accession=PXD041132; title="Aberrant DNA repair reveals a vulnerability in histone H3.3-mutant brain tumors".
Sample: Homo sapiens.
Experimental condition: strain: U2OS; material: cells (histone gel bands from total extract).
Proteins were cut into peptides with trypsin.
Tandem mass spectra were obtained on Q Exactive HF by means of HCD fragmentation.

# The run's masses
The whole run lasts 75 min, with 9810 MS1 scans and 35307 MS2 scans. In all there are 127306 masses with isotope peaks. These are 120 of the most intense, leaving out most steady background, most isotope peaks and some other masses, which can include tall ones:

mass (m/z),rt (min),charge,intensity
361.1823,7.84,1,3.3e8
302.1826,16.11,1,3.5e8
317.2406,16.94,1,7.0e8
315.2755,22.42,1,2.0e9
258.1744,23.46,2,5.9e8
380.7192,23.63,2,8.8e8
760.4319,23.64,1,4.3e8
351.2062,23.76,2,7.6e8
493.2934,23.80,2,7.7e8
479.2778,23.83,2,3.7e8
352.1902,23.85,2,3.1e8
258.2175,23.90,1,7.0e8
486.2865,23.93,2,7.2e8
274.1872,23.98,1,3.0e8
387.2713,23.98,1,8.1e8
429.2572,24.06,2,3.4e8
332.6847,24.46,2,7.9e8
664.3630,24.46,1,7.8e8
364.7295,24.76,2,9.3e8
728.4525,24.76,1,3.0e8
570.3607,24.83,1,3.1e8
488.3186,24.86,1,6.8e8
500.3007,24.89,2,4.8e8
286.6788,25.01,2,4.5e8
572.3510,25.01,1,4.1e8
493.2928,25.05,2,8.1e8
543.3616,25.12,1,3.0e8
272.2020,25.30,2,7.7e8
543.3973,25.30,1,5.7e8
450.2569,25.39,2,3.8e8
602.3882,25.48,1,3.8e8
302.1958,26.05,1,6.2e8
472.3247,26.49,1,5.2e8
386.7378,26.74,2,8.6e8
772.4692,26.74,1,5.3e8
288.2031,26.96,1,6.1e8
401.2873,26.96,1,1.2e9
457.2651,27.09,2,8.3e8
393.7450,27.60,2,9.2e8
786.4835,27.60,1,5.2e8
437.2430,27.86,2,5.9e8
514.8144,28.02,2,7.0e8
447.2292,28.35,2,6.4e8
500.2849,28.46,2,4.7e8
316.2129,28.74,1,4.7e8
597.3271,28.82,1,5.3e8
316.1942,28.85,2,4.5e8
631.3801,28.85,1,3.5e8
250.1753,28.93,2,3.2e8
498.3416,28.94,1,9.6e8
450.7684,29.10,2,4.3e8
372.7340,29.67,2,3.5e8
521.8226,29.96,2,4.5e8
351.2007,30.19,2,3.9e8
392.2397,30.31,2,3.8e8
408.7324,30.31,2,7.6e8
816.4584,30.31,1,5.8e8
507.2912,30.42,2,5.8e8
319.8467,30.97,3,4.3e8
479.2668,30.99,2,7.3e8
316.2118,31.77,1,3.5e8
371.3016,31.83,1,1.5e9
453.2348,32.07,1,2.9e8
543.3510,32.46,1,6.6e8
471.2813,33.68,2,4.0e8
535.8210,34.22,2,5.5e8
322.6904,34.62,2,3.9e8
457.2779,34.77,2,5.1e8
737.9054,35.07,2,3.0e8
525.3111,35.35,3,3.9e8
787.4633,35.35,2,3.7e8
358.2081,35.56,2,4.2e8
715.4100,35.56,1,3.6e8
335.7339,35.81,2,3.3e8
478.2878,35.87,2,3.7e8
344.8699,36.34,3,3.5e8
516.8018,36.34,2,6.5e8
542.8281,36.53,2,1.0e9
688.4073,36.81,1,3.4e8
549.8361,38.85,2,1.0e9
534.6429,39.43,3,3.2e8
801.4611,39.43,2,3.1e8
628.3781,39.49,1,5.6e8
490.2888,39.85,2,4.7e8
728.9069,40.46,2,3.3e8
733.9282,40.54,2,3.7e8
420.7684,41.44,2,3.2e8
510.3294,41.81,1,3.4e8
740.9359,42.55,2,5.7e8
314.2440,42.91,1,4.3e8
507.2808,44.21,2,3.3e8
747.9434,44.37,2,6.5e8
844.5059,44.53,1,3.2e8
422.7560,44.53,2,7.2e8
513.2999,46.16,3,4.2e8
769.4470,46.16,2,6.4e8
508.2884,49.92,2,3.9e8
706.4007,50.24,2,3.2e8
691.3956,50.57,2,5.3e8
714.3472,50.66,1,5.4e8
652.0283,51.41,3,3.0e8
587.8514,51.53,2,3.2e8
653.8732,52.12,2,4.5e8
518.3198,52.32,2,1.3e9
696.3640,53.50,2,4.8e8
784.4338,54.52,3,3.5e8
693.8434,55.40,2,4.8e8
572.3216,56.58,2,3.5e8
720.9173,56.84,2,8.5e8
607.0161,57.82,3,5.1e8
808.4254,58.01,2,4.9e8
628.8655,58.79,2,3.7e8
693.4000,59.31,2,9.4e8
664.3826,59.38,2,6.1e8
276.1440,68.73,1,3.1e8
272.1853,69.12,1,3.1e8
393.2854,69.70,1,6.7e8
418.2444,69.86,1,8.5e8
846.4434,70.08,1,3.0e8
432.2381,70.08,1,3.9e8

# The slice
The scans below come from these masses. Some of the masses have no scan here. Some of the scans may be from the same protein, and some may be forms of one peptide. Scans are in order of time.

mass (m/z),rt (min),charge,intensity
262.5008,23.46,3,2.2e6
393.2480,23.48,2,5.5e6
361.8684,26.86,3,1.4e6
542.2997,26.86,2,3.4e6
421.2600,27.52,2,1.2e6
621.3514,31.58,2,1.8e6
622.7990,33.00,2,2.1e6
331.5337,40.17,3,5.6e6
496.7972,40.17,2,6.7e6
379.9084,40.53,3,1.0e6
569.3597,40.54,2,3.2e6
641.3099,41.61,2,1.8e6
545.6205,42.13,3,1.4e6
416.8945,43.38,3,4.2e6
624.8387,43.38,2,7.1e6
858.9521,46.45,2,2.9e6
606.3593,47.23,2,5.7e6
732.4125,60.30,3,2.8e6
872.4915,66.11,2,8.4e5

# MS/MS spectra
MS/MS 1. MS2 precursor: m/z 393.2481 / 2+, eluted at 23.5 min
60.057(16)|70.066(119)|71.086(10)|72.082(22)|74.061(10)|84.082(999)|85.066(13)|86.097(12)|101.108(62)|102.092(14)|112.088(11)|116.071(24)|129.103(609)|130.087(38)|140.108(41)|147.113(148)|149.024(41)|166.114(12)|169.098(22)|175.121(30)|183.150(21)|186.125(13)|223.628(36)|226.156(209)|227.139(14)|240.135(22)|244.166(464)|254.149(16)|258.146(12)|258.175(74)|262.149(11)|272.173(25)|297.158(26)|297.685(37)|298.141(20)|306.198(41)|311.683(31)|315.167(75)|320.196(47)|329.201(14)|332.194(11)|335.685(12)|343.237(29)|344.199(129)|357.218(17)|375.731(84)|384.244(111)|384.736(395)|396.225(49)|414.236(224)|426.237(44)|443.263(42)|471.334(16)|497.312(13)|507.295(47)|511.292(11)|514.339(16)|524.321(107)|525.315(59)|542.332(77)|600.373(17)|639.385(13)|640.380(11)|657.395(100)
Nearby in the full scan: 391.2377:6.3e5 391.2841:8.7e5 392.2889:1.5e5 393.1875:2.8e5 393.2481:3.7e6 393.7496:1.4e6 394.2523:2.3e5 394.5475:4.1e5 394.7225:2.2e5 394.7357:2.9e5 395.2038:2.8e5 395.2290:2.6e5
Fragment ions: 147.113 y1 +K; 244.166 y2 +P; 343.237 y3 +V; 471.334 y4 +K; 600.373 y5 +E; 657.395 y6 +G; 329.201 y6²⁺; 186.125 b2 +KG; 315.167 b3 +E; 443.263 b4 +K; 542.332 b5 +V; 639.385 b6 +P; 320.196 b6²⁺; 129.103 y1-H2O; 130.087 y1-NH3; 226.156 y2-H2O; 227.139 y2-NH3; 169.098 b2-NH3; 297.158 b3-H2O; 298.141 b3-NH3; 426.237 b4-NH3; 524.321 b5-H2O; 311.683 b6-NH3²⁺; 101.108 a1; 514.339 a5; 384.244 p-H2O²⁺; 384.736 p-NH3²⁺; 240.135 internal-EK-H2O; 258.146 internal-EK; 357.218 internal-EKV; 414.236 internal-GEKV; 70.066 Imm-P; 72.082 Imm-V; 84.082 Imm-K-NH3
Candidates, best first:
* KGEKVPK, very strong, 99%
Source protein: Non-histone chromosomal protein HMG-17 (HMGN2, P05204)

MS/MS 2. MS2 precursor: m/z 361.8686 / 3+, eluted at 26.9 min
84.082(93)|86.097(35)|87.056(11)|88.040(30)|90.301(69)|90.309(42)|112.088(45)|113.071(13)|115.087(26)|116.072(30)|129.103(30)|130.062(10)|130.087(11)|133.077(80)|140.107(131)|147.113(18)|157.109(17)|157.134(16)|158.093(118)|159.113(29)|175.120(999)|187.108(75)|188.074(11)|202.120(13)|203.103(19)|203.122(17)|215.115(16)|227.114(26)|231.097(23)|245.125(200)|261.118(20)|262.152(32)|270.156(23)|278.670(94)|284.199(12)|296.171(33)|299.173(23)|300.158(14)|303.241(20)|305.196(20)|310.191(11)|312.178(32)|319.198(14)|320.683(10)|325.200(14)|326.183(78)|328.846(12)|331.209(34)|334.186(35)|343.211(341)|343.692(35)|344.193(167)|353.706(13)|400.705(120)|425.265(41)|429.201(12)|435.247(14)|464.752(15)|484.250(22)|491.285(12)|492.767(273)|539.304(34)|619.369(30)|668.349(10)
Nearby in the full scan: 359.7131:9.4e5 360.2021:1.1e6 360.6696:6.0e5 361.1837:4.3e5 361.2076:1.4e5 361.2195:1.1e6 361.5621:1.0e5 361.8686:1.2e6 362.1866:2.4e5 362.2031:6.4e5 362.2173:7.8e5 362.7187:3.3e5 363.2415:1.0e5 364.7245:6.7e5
Fragment ions: 175.120 y1 +R; 278.670 y4²⁺ +PQR; 400.705 y6²⁺ +DE; 492.767 y7²⁺ +K(+56.03); 328.846 y7³⁺; 284.199 b2 +VK(+56.03); 157.109 y1-H2O; 158.093 y1-NH3; 539.304 y4-NH3; 270.156 y4-NH3²⁺; 668.349 y5-NH3; 334.186 y5-H2O²⁺; 484.250 y7-NH3²⁺; 300.158 internal-K(+56.03)D; 429.201 internal-K(+56.03)DE; 88.040 Imm-D; 112.088 Imm-R-NH3
Candidates, best first:
* VK(+56.03)DEPQRR, strong, 90%
Source protein: Non-histone chromosomal protein HMG-17 (HMGN2, P05204) (or a close relative)

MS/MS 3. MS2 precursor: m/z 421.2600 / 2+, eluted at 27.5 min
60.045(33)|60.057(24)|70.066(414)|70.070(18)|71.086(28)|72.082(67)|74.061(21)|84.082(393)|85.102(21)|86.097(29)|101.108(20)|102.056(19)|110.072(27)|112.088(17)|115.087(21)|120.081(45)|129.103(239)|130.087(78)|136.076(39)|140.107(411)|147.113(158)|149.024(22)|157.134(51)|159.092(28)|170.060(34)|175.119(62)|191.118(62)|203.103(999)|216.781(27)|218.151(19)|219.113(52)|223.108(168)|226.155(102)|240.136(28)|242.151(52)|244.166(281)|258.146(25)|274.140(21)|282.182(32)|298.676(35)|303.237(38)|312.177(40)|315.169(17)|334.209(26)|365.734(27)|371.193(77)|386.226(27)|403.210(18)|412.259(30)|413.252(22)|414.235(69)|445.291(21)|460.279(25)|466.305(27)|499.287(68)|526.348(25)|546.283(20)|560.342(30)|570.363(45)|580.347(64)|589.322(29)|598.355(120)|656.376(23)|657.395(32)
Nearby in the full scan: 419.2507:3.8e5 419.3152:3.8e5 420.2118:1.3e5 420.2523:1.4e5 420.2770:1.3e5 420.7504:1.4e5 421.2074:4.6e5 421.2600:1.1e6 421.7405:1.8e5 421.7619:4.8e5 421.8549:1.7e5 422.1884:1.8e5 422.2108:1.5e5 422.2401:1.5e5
Relative to scan 1, this peptide measures about 56.02 Da heavier. Recurring here: scan 1's y1, y2 and y6. Moved by the same mass: that scan's b2 to 242.151, b3 to 371.193, b4 to 499.287, b5 to 598.355.
Fragment ions: 147.113 y1 +K; 244.166 y2 +P; 657.395 y6; 242.151 b2 +K(+56.03)G; 371.193 b3 +E; 499.287 b4 +K; 598.355 b5 +V; 129.103 y1-H2O; 130.087 y1-NH3; 226.155 y2-H2O; 580.347 b5-H2O; 157.134 a1; 570.363 a5; 412.259 p-H2O²⁺; 315.169 internal-GEK; 414.235 internal-GEKV; 70.066 Imm-P; 72.082 Imm-V; 84.082 Imm-K-NH3; 101.108 Imm-K; 102.056 Imm-E
Candidates, best first:
* K(+56.03)GEKVPK, strong, 90%
Source protein: Non-histone chromosomal protein HMG-17 (HMGN2, P05204)

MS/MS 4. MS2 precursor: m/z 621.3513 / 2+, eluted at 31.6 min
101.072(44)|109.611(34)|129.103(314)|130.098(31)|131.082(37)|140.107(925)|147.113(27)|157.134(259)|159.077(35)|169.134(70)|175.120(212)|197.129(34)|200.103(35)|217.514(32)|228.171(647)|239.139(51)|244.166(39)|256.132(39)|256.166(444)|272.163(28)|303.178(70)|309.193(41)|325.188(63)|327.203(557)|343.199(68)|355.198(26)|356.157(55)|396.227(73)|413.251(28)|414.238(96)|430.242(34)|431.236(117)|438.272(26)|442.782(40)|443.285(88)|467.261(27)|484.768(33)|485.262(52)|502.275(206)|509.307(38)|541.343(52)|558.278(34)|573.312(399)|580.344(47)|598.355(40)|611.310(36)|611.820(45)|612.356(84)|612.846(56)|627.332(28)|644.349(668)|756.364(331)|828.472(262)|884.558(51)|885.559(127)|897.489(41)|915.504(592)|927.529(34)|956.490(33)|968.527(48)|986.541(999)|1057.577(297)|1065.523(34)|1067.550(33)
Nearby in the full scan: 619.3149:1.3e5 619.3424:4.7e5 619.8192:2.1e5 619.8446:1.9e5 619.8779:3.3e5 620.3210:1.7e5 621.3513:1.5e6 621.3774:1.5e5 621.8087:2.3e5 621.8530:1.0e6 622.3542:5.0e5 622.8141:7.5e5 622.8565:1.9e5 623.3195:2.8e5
Fragment ions: 175.120 y1 +R; 303.178 y2 +Q; 431.236 y3 +Q; 502.275 y4 +A; 573.312 y5 +A; 644.349 y6 +A; 828.472 y7 +K(+56.03); 915.504 y8 +S; 986.541 y9 +A; 1057.577 y10 +A; 256.166 b2 +K(+56.03)A; 327.203 b3 +A; 414.238 b4 +S; 598.355 b5 +K(+56.03); 897.489 y8-H2O; 968.527 y9-H2O; 484.768 y9-H2O²⁺; 485.262 y9-NH3²⁺; 239.139 b2-NH3; 309.193 b3-H2O; 396.227 b4-H2O; 580.344 b5-H2O; 157.134 a1; 228.171 a2; 131.082 internal-AS-CO; 159.077 internal-AS; 200.103 internal-AQ; 244.166 internal-SK(+56.03)-CO; 272.163 internal-SK(+56.03); 325.188 internal-ASK(+56.03)-H2O; 343.199 internal-ASK(+56.03); 101.072 Imm-Q
Candidates, best first:
* K(+56.03)AASK(+56.03)AAAQQR, strong, 90%
Source protein: RAD51-associated protein 1 (RAD51AP1, Q96B01)

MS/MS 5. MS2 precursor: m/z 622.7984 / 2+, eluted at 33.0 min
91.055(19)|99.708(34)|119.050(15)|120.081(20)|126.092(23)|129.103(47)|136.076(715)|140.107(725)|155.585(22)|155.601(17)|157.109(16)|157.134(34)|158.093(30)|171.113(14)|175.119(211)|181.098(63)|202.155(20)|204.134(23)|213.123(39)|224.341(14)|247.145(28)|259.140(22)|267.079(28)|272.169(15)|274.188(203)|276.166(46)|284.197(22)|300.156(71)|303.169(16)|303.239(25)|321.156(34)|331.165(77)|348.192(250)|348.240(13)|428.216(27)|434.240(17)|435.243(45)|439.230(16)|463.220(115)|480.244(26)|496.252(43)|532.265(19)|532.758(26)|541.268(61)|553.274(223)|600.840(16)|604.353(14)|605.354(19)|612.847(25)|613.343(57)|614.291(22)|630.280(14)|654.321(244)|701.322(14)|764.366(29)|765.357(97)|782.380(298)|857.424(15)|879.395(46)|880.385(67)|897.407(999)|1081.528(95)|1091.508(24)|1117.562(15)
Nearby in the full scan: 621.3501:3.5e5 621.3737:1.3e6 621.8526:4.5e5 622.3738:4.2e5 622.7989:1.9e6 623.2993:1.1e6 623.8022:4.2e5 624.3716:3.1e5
Fragment ions: 175.119 y1 +R; 276.166 y2 +T; 439.230 y3 +Y; 496.252 y4 +G; 553.274 y5 +G; 654.321 y6 +T; 782.380 y7 +Q; 897.407 y8 +D; 1081.528 y9 +K(+56.03); 541.268 y9²⁺; 348.192 b2 +YK(+56.03); 463.220 b3 +D; 157.109 y1-H2O; 158.093 y1-NH3; 259.140 y2-NH3; 764.366 y7-H2O; 765.357 y7-NH3; 879.395 y8-H2O; 880.385 y8-NH3; 532.265 y9-H2O²⁺; 532.758 y9-NH3²⁺; 331.165 b2-NH3; 614.291 p-NH3²⁺; 300.156 internal-K(+56.03)D; 428.216 internal-K(+56.03)DQ; 136.076 Imm-Y
Candidates, best first:
* YK(+56.03)DQTGGYTR, strong, 90%
Source protein: Large ribosomal subunit protein bL17m (MRPL17, Q9NRX2)

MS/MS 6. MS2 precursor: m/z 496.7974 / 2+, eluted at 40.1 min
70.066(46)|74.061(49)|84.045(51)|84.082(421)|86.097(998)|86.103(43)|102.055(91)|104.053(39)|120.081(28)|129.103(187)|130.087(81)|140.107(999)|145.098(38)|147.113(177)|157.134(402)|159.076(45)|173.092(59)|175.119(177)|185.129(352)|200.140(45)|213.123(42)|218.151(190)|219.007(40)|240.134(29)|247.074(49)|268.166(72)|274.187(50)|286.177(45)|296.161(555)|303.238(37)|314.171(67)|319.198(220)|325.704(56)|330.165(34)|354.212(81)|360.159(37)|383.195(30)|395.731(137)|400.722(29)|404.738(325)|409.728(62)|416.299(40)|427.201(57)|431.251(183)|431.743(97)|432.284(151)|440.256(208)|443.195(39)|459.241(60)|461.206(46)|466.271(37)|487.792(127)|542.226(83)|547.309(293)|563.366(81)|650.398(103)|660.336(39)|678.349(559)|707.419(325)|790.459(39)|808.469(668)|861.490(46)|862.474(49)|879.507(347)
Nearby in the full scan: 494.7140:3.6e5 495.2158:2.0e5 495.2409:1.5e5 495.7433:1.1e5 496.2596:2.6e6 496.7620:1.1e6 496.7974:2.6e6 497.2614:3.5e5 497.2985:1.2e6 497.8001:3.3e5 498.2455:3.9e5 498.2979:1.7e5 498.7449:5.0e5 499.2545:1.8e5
Fragment ions: 175.119 y1 +R; 416.299 y3 +LK; 563.366 y4 +F; 650.398 y5 +S; 325.704 y5²⁺; 707.419 y6 +G; 354.212 y6²⁺; 808.469 y7 +T; 404.738 y7²⁺; 879.507 y8 +A; 440.256 y8²⁺; 185.129 b2 +IA; 286.177 b3 +T; 790.459 y7-H2O; 395.731 y7-H2O²⁺; 861.490 y8-H2O; 862.474 y8-NH3; 431.251 y8-H2O²⁺; 431.743 y8-NH3²⁺; 268.166 b3-H2O; 157.134 a2; 487.792 p-H2O²⁺; 145.098 internal-AT-CO; 159.076 internal-TG; 173.092 internal-AT; 74.061 Imm-T; 84.082 Imm-K-NH3; 86.097 Imm-L/I; 120.081 Imm-F
Candidates, best first:
* IATGSFLKR, very strong, 99%
Source protein: Bifunctional phosphoribosylaminoimidazole carboxylase/phosphoribosylaminoimidazole succinocarboxamide synthetase (PAICS, P22234)

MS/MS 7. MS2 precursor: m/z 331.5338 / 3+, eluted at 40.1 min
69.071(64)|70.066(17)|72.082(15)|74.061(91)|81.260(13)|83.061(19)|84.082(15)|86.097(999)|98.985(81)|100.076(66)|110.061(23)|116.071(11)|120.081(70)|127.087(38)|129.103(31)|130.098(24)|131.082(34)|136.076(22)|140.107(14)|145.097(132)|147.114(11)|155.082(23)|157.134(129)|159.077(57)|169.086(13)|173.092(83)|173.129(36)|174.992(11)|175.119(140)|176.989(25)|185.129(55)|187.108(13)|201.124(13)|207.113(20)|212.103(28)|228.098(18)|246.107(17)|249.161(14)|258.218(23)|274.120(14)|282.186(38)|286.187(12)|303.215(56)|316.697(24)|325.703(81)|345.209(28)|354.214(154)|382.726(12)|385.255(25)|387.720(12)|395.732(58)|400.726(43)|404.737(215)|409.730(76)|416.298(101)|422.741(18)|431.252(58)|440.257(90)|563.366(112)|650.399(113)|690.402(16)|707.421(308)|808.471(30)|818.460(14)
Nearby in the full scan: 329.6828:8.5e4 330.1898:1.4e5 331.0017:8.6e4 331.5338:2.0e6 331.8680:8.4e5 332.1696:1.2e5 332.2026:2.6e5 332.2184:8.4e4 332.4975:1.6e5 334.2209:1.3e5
The same neutral mass as scan 6, at another charge and at about the same time. The peaks in common include scan 6's y4, y5, y5²⁺, y6, y6²⁺, y7, y7²⁺ and y8²⁺.
Fragment ions: 175.119 y1 +R; 303.215 y2 +K; 416.298 y3 +L; 563.366 y4 +F; 282.186 y4²⁺; 650.399 y5 +S; 325.703 y5²⁺; 707.421 y6 +G; 354.214 y6²⁺; 808.471 y7 +T; 404.737 y7²⁺; 440.257 y8²⁺ +A; 185.129 b2 +IA; 286.187 y2-NH3; 316.697 y5-H2O²⁺; 345.209 y6-H2O²⁺; 395.732 y7-H2O²⁺; 431.252 y8-H2O²⁺; 157.134 a2; 131.082 internal-TG-CO; 145.097 internal-AT-CO; 155.082 internal-AT-H2O; 159.077 internal-TG; 173.092 internal-AT; 228.098 internal-TGS-H2O; 246.107 internal-TGS; 74.061 Imm-T; 84.082 Imm-K-NH3; 86.097 Imm-L/I; 120.081 Imm-F
Candidates, best first:
* IATGSFLKR, very strong, 99%
Source protein: Bifunctional phosphoribosylaminoimidazole carboxylase/phosphoribosylaminoimidazole succinocarboxamide synthetase (PAICS, P22234)

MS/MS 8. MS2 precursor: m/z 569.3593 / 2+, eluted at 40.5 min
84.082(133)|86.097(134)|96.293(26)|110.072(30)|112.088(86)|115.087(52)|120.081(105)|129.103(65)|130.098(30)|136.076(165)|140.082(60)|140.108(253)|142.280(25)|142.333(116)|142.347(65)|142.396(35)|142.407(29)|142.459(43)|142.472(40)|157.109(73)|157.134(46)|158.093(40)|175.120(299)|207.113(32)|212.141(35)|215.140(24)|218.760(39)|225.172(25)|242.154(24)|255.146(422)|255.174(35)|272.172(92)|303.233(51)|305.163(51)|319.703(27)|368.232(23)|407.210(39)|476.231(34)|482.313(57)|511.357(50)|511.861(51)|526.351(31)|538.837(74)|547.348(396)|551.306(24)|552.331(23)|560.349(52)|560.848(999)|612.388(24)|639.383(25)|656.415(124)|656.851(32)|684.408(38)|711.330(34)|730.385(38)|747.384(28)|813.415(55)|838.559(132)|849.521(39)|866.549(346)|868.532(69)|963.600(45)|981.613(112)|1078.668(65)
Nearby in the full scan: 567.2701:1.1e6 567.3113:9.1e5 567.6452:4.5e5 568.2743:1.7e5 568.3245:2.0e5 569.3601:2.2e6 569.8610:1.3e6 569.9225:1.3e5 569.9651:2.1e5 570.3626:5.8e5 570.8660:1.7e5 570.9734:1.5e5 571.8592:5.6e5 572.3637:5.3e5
Fragment ions: 175.120 y1 +R; 272.172 y2 +P; 482.313 y4 +PL; 684.408 y6 +TT; 868.532 y7 +K(+56.03); 981.613 y8 +L; 656.415 b5; 866.549 b7 +PL; 963.600 b8 +P; 157.109 y1-H2O; 158.093 y1-NH3; 255.146 y2-NH3; 368.232 y3-NH3; 639.383 b5-NH3; 319.703 b5-H2O²⁺; 849.521 b7-NH3; 838.559 a7; 560.349 p-H2O²⁺; 560.848 p-NH3²⁺; 86.097 Imm-L/I; 112.088 Imm-R-NH3
Candidates, best first:
* RLK(+56.03)TTPLPR, strong, 90%
Source protein: Haloacid dehalogenase-like hydrolase domain-containing 5 (HDHD5, Q9BXW7)

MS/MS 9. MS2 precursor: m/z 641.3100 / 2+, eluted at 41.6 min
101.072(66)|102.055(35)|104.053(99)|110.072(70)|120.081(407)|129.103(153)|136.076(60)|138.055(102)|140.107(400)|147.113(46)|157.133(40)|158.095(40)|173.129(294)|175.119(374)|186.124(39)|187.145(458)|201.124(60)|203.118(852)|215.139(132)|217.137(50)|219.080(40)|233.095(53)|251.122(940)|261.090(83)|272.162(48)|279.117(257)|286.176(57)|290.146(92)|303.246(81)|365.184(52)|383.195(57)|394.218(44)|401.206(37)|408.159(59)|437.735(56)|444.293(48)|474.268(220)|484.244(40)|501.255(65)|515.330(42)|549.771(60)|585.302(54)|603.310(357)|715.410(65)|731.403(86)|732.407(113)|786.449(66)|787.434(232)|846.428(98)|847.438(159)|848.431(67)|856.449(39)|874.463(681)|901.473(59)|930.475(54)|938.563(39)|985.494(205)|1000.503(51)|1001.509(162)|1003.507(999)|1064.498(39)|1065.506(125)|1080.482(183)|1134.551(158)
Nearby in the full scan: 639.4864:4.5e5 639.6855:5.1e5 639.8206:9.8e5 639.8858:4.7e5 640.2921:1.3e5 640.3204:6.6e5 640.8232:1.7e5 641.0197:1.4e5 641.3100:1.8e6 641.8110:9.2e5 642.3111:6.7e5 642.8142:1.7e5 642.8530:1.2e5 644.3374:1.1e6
Fragment ions: 175.119 y1 +R; 290.146 y2 +D; 474.268 y3 +K(+56.03); 603.310 y4 +E; 787.434 y5 +K(+56.03); 394.218 y5²⁺; 874.463 y6 +S; 437.735 y6²⁺; 1003.507 y7 +E; 1134.551 y8 +M; 279.117 b2 +FM; 408.159 b3 +E; 158.095 y1-NH3; 585.302 y4-H2O; 856.449 y6-H2O; 985.494 y7-H2O; 251.122 a2; 233.095 internal-ME-CO; 261.090 internal-ME; 272.162 internal-SK(+56.03); 383.195 internal-ESK(+56.03)-H2O; 401.206 internal-ESK(+56.03); 102.055 Imm-E; 104.053 Imm-M; 120.081 Imm-F
Candidates, best first:
* FMESK(+56.03)EK(+56.03)DR, strong, 90%
Source protein: Squalene synthase (FDFT1, P37268)

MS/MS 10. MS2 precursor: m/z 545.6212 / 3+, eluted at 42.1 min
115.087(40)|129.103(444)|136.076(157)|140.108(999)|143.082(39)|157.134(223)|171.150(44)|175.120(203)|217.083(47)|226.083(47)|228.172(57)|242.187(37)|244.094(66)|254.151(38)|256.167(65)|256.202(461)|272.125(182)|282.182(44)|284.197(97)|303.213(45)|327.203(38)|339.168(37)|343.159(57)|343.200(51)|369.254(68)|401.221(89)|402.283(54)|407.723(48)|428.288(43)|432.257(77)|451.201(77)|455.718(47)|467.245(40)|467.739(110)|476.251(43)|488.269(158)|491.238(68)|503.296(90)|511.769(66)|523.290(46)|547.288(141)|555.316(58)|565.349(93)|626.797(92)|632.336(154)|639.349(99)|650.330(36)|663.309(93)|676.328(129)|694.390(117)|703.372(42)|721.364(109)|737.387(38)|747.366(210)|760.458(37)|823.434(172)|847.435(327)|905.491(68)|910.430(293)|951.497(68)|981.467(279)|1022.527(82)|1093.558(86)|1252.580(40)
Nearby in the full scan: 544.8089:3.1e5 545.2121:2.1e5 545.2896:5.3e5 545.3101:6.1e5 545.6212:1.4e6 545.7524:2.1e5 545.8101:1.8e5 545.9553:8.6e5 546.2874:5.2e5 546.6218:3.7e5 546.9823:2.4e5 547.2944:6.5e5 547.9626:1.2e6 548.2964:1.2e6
Fragment ions: 175.120 y1 +R; 432.257 y3 +KE; 503.296 y4 +A; 632.336 y5 +E; 747.366 y6 +D; 910.430 y7 +Y; 455.718 y7²⁺; 981.467 y8 +A; 491.238 y8²⁺; 1252.580 y11 +GDV; 626.797 y11²⁺; 676.328 y12²⁺ +V; 284.197 b2 +K(+56.03)V; 555.316 b5 +VGD; 157.134 a1; 256.202 a2; 256.167 internal-VVG; 272.125 internal-VGD; 343.159 internal-GDVA; 136.076 Imm-Y
Candidates, best first:
* K(+56.03)VVGDVAYDEAKER, strong, 85%
Source protein: C-1-tetrahydrofolate synthase, cytoplasmic (MTHFD1, P11586)

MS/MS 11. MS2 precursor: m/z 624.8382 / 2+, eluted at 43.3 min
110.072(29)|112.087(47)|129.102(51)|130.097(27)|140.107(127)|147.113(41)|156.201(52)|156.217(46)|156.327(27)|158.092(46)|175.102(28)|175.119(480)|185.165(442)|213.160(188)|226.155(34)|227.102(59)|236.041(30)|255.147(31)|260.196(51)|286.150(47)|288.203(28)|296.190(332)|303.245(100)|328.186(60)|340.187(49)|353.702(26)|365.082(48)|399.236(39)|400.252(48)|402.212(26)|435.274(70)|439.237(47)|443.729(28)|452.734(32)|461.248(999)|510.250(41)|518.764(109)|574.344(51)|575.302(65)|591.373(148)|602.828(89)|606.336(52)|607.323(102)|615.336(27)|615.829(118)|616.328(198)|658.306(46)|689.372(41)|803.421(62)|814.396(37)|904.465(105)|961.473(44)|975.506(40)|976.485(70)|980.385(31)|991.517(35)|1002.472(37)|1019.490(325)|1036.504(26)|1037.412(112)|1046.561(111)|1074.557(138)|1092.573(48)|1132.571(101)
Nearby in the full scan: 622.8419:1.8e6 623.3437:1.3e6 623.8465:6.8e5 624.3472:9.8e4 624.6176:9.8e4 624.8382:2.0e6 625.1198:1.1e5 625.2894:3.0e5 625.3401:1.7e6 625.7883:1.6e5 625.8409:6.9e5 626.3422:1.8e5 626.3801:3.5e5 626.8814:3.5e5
Fragment ions: 175.119 y1 +R; 288.203 y2 +L; 435.274 y3 +F; 591.373 y4 +R; 353.702 y5²⁺ +D; 461.248 y7²⁺ +TN; 518.764 y8²⁺ +D; 575.302 y9²⁺ +L; 213.160 b2 +VL; 328.186 b3 +D; 658.306 b6 +TND; 814.396 b7 +R; 961.473 b8 +F; 1074.557 b9 +L; 158.092 y1-NH3; 574.344 y4-NH3; 689.372 y5-NH3; 803.421 y6-NH3; 402.212 y6-NH3²⁺; 904.465 y7-NH3; 452.734 y7-NH3²⁺; 1019.490 y8-NH3; 510.250 y8-NH3²⁺; 1132.571 y9-NH3; 185.165 a2; 1046.561 a9; 615.829 p-H2O²⁺; 616.328 p-NH3²⁺; 112.087 Imm-R-NH3
Candidates, best first:
* VLDTNDRFLR, very strong, 99%
Source protein: C-1-tetrahydrofolate synthase, cytoplasmic (MTHFD1, P11586) (or a close relative)

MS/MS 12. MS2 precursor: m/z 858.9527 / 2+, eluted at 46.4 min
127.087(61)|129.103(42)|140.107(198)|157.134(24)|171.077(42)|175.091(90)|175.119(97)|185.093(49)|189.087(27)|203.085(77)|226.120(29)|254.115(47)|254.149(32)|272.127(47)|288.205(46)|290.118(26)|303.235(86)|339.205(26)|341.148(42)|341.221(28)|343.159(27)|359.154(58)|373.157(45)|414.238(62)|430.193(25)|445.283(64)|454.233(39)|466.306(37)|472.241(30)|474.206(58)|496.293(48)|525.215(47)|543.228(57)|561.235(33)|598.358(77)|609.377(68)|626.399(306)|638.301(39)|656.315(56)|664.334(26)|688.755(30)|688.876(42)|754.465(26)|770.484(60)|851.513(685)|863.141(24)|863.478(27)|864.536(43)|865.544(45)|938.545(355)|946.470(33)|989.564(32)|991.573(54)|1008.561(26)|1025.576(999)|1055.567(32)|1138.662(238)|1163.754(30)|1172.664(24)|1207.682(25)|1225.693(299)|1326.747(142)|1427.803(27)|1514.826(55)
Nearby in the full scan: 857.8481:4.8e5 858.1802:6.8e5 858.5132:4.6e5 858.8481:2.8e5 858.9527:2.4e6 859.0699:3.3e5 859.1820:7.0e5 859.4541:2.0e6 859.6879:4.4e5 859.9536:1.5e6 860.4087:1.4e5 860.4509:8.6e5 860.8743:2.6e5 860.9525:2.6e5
Fragment ions: 175.119 y1 +R; 288.205 y2 +L; 626.399 y5 +PGK(+56.03); 754.465 y6 +Q; 851.513 y7 +P; 938.545 y8 +S; 1025.576 y9 +S; 1138.662 y10 +I; 1225.693 y11 +S; 1326.747 y12 +T; 1427.803 y13 +T; 1514.826 y14 +S; 203.085 b2 +AM; 290.118 b3 +S; 609.377 y5-NH3; 1008.561 y9-NH3; 1207.682 y11-H2O; 373.157 b4-H2O; 474.206 b5-H2O; 561.235 b6-H2O; 175.091 a2; 171.077 internal-ST-H2O; 185.093 internal-SP; 189.087 internal-ST; 226.120 internal-PQ; 254.115 internal-SSP-H2O; 272.127 internal-SSP; 339.205 internal-PGK(+56.03)
Candidates, best first:
* AMSTTSISSPQPGK(+56.03)LR, strong, 90%
Source protein: Drebrin-like protein (DBNL, Q9UJU6)

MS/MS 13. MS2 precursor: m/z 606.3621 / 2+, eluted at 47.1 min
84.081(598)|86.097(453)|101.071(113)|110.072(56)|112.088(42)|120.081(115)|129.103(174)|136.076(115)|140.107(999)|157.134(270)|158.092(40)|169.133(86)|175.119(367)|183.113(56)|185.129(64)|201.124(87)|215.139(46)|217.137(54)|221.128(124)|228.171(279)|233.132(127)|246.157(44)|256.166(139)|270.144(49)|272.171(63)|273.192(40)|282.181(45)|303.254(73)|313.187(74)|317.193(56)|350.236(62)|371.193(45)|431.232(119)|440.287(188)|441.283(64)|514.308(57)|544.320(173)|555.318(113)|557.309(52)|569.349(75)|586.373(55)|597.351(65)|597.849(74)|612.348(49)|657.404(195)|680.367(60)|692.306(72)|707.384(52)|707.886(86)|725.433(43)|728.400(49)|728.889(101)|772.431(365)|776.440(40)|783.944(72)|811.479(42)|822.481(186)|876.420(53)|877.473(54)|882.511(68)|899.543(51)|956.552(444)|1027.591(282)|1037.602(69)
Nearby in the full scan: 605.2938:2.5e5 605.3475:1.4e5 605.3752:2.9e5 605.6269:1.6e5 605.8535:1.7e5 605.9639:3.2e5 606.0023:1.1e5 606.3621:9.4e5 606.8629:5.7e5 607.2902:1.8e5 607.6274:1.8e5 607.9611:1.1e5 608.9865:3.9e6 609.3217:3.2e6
Fragment ions: 175.119 y1 +R; 586.373 y5; 350.236 y6²⁺ +I; 899.543 y8 +AE; 514.308 y9²⁺ +Q; 185.129 b2 +AL; 313.187 b3 +Q; 1037.602 b10; 158.092 y1-NH3; 569.349 y5-NH3; 811.479 y7-NH3; 882.511 y8-NH3; 680.367 b7-NH3; 157.134 a2; 597.849 p-NH3²⁺; 256.166 internal-IAA; 86.097 Imm-L/I; 101.071 Imm-Q; 112.088 Imm-R-NH3
Candidates, best first:
* ALQAEIAALRR, strong, 95%
Source protein: Centromere protein P (CENPP, Q6IPU0)

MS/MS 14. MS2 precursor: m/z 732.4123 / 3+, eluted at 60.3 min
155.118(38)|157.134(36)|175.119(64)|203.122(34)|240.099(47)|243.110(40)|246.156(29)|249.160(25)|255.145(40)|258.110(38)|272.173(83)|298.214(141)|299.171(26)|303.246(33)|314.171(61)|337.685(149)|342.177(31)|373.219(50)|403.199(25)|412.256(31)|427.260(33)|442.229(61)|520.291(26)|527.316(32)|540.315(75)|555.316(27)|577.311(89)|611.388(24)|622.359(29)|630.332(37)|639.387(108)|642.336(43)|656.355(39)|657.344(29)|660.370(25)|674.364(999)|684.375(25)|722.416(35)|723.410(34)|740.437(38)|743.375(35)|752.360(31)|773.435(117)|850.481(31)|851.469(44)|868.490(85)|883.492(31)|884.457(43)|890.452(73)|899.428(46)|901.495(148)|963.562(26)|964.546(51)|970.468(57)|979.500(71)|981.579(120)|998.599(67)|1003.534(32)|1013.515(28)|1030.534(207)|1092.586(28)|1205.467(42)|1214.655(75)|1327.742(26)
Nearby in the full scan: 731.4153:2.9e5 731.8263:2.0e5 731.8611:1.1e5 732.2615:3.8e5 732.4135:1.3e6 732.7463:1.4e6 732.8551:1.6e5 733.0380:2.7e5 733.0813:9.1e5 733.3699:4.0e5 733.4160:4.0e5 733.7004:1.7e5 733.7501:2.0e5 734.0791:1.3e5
Fragment ions: 175.119 y1 +R; 272.173 y2 +P; 373.219 y3 +T; 520.291 y4 +F; 577.311 y5 +G; 674.364 y6 +P; 337.685 y6²⁺; 773.435 y7 +V; 901.495 y8 +Q; 1030.534 y9 +E; 1214.655 y10 +K(+56.03); 1327.742 y11 +L; 298.214 b2 +LK(+56.03); 412.256 b3 +N; 540.315 b4 +Q; 639.387 b5 +V; 740.437 b6 +T; 868.490 b7 +Q; 981.579 b8 +L; 255.145 y2-NH3; 656.355 y6-H2O; 657.344 y6-NH3; 884.457 y8-NH3; 1013.515 y9-NH3; 622.359 b5-NH3; 722.416 b6-H2O; 723.410 b6-NH3; 850.481 b7-H2O; 851.469 b7-NH3; 963.562 b8-H2O; 964.546 b8-NH3; 611.388 a5; 240.099 internal-EQ-H2O; 243.110 internal-NQ; 258.110 internal-EQ; 299.171 internal-K(+56.03)N; 314.171 internal-K(+56.03)E; 342.177 internal-NQV; 403.199 internal-PGFT; 427.260 internal-LK(+56.03)E; 442.229 internal-K(+56.03)EQ; 555.316 internal-QLK(+56.03)E
Candidates, best first:
* LK(+56.03)NQVTQLK(+56.03)EQVPGFTPR, strong, 90%
Source protein: C-1-tetrahydrofolate synthase, cytoplasmic (MTHFD1, P11586)

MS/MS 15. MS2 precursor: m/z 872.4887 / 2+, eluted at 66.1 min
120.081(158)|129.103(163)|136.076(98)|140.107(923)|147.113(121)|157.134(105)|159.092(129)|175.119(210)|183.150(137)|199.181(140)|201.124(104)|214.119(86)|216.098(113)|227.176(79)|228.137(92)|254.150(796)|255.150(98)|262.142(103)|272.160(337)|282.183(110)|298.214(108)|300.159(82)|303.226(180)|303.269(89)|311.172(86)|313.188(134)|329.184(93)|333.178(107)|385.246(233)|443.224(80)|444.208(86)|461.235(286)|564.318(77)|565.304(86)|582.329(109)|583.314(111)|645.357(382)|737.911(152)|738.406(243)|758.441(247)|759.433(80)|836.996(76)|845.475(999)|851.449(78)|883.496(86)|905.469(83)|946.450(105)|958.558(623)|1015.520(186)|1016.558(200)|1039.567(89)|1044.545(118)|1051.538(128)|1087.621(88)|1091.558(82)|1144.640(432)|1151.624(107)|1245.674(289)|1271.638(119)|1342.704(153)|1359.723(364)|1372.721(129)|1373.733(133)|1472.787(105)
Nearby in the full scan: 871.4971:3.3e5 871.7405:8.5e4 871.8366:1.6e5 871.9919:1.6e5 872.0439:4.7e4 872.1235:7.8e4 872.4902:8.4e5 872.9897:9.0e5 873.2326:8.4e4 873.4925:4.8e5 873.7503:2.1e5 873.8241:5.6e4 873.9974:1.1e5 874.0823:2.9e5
Fragment ions: 147.113 y1 +K; 262.142 y2 +D; 333.178 y3 +A; 461.235 y4 +Q; 645.357 y5 +K(+56.03); 758.441 y6 +L; 845.475 y7 +S; 958.558 y8 +I; 1144.640 y9 +W; 1245.674 y10 +T; 1359.723 y11 +N; 272.160 b3 +ASI; 385.246 b4 +L; 129.103 y1-H2O; 443.224 y4-H2O; 444.208 y4-NH3; 1342.704 y11-NH3; 254.150 b3-H2O; 582.329 b6-H2O; 583.314 b6-NH3; 199.181 internal-IL-CO; 201.124 internal-SI; 216.098 internal-NT; 227.176 internal-IL; 228.137 internal-LN; 298.214 internal-LK(+56.03); 311.172 internal-LNT-H2O; 313.188 internal-K(+56.03)Q; 329.184 internal-LNT; 159.092 Imm-W
Candidates, best first:
* ASILNTWISLK(+56.03)QADK, strong, 90%
Source protein: Bifunctional phosphoribosylaminoimidazole carboxylase/phosphoribosylaminoimidazole succinocarboxamide synthetase (PAICS, P22234)

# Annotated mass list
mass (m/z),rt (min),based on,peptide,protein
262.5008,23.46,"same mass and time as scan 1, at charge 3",KGEKVPK,HMGN2
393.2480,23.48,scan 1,KGEKVPK,HMGN2
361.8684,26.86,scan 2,VK(+56.03)DEPQRR,HMGN2 (or a close relative)
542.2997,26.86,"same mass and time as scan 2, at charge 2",VK(+56.03)DEPQRR,HMGN2 (or a close relative)
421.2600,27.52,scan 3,K(+56.03)GEKVPK,HMGN2
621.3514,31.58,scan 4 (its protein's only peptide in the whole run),K(+56.03)AASK(+56.03)AAAQQR,RAD51AP1 (rests on one peptide)
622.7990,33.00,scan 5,YK(+56.03)DQTGGYTR,MRPL17
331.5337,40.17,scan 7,IATGSFLKR,PAICS
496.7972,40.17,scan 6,IATGSFLKR,PAICS
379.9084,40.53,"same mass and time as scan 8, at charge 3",RLK(+56.03)TTPLPR,HDHD5
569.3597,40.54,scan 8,RLK(+56.03)TTPLPR,HDHD5
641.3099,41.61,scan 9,FMESK(+56.03)EK(+56.03)DR,FDFT1
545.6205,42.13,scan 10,K(+56.03)VVGDVAYDEAKER,MTHFD1
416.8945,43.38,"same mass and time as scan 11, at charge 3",VLDTNDRFLR,MTHFD1 (or a close relative)
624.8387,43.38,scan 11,VLDTNDRFLR,MTHFD1 (or a close relative)
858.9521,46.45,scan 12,AMSTTSISSPQPGK(+56.03)LR,DBNL
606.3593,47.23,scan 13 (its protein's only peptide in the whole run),ALQAEIAALRR,CENPP (rests on one peptide)
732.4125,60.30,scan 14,LK(+56.03)NQVTQLK(+56.03)EQVPGFTPR,MTHFD1
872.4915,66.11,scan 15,ASILNTWISLK(+56.03)QADK,PAICS

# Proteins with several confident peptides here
- Scans 1, 2 and 3: 2 peptides of Non-histone chromosomal protein HMG-17 (HMGN2, P05204). These scans cover residues 17-24 and 48-54 of its 90 residues. 1 of the peptides could also come from a close relative.
- Scans 6, 7 and 15: 2 peptides of Bifunctional phosphoribosylaminoimidazole carboxylase/phosphoribosylaminoimidazole succinocarboxamide synthetase (PAICS, P22234). These scans cover residues 103-111 and 404-418 of its 425 residues.
- Scans 10, 11 and 14: 3 peptides of C-1-tetrahydrofolate synthase, cytoplasmic (MTHFD1, P11586). These scans cover residues 20-37, 251-264 and 533-542 of its 935 residues. 1 of the peptides could also come from a close relative.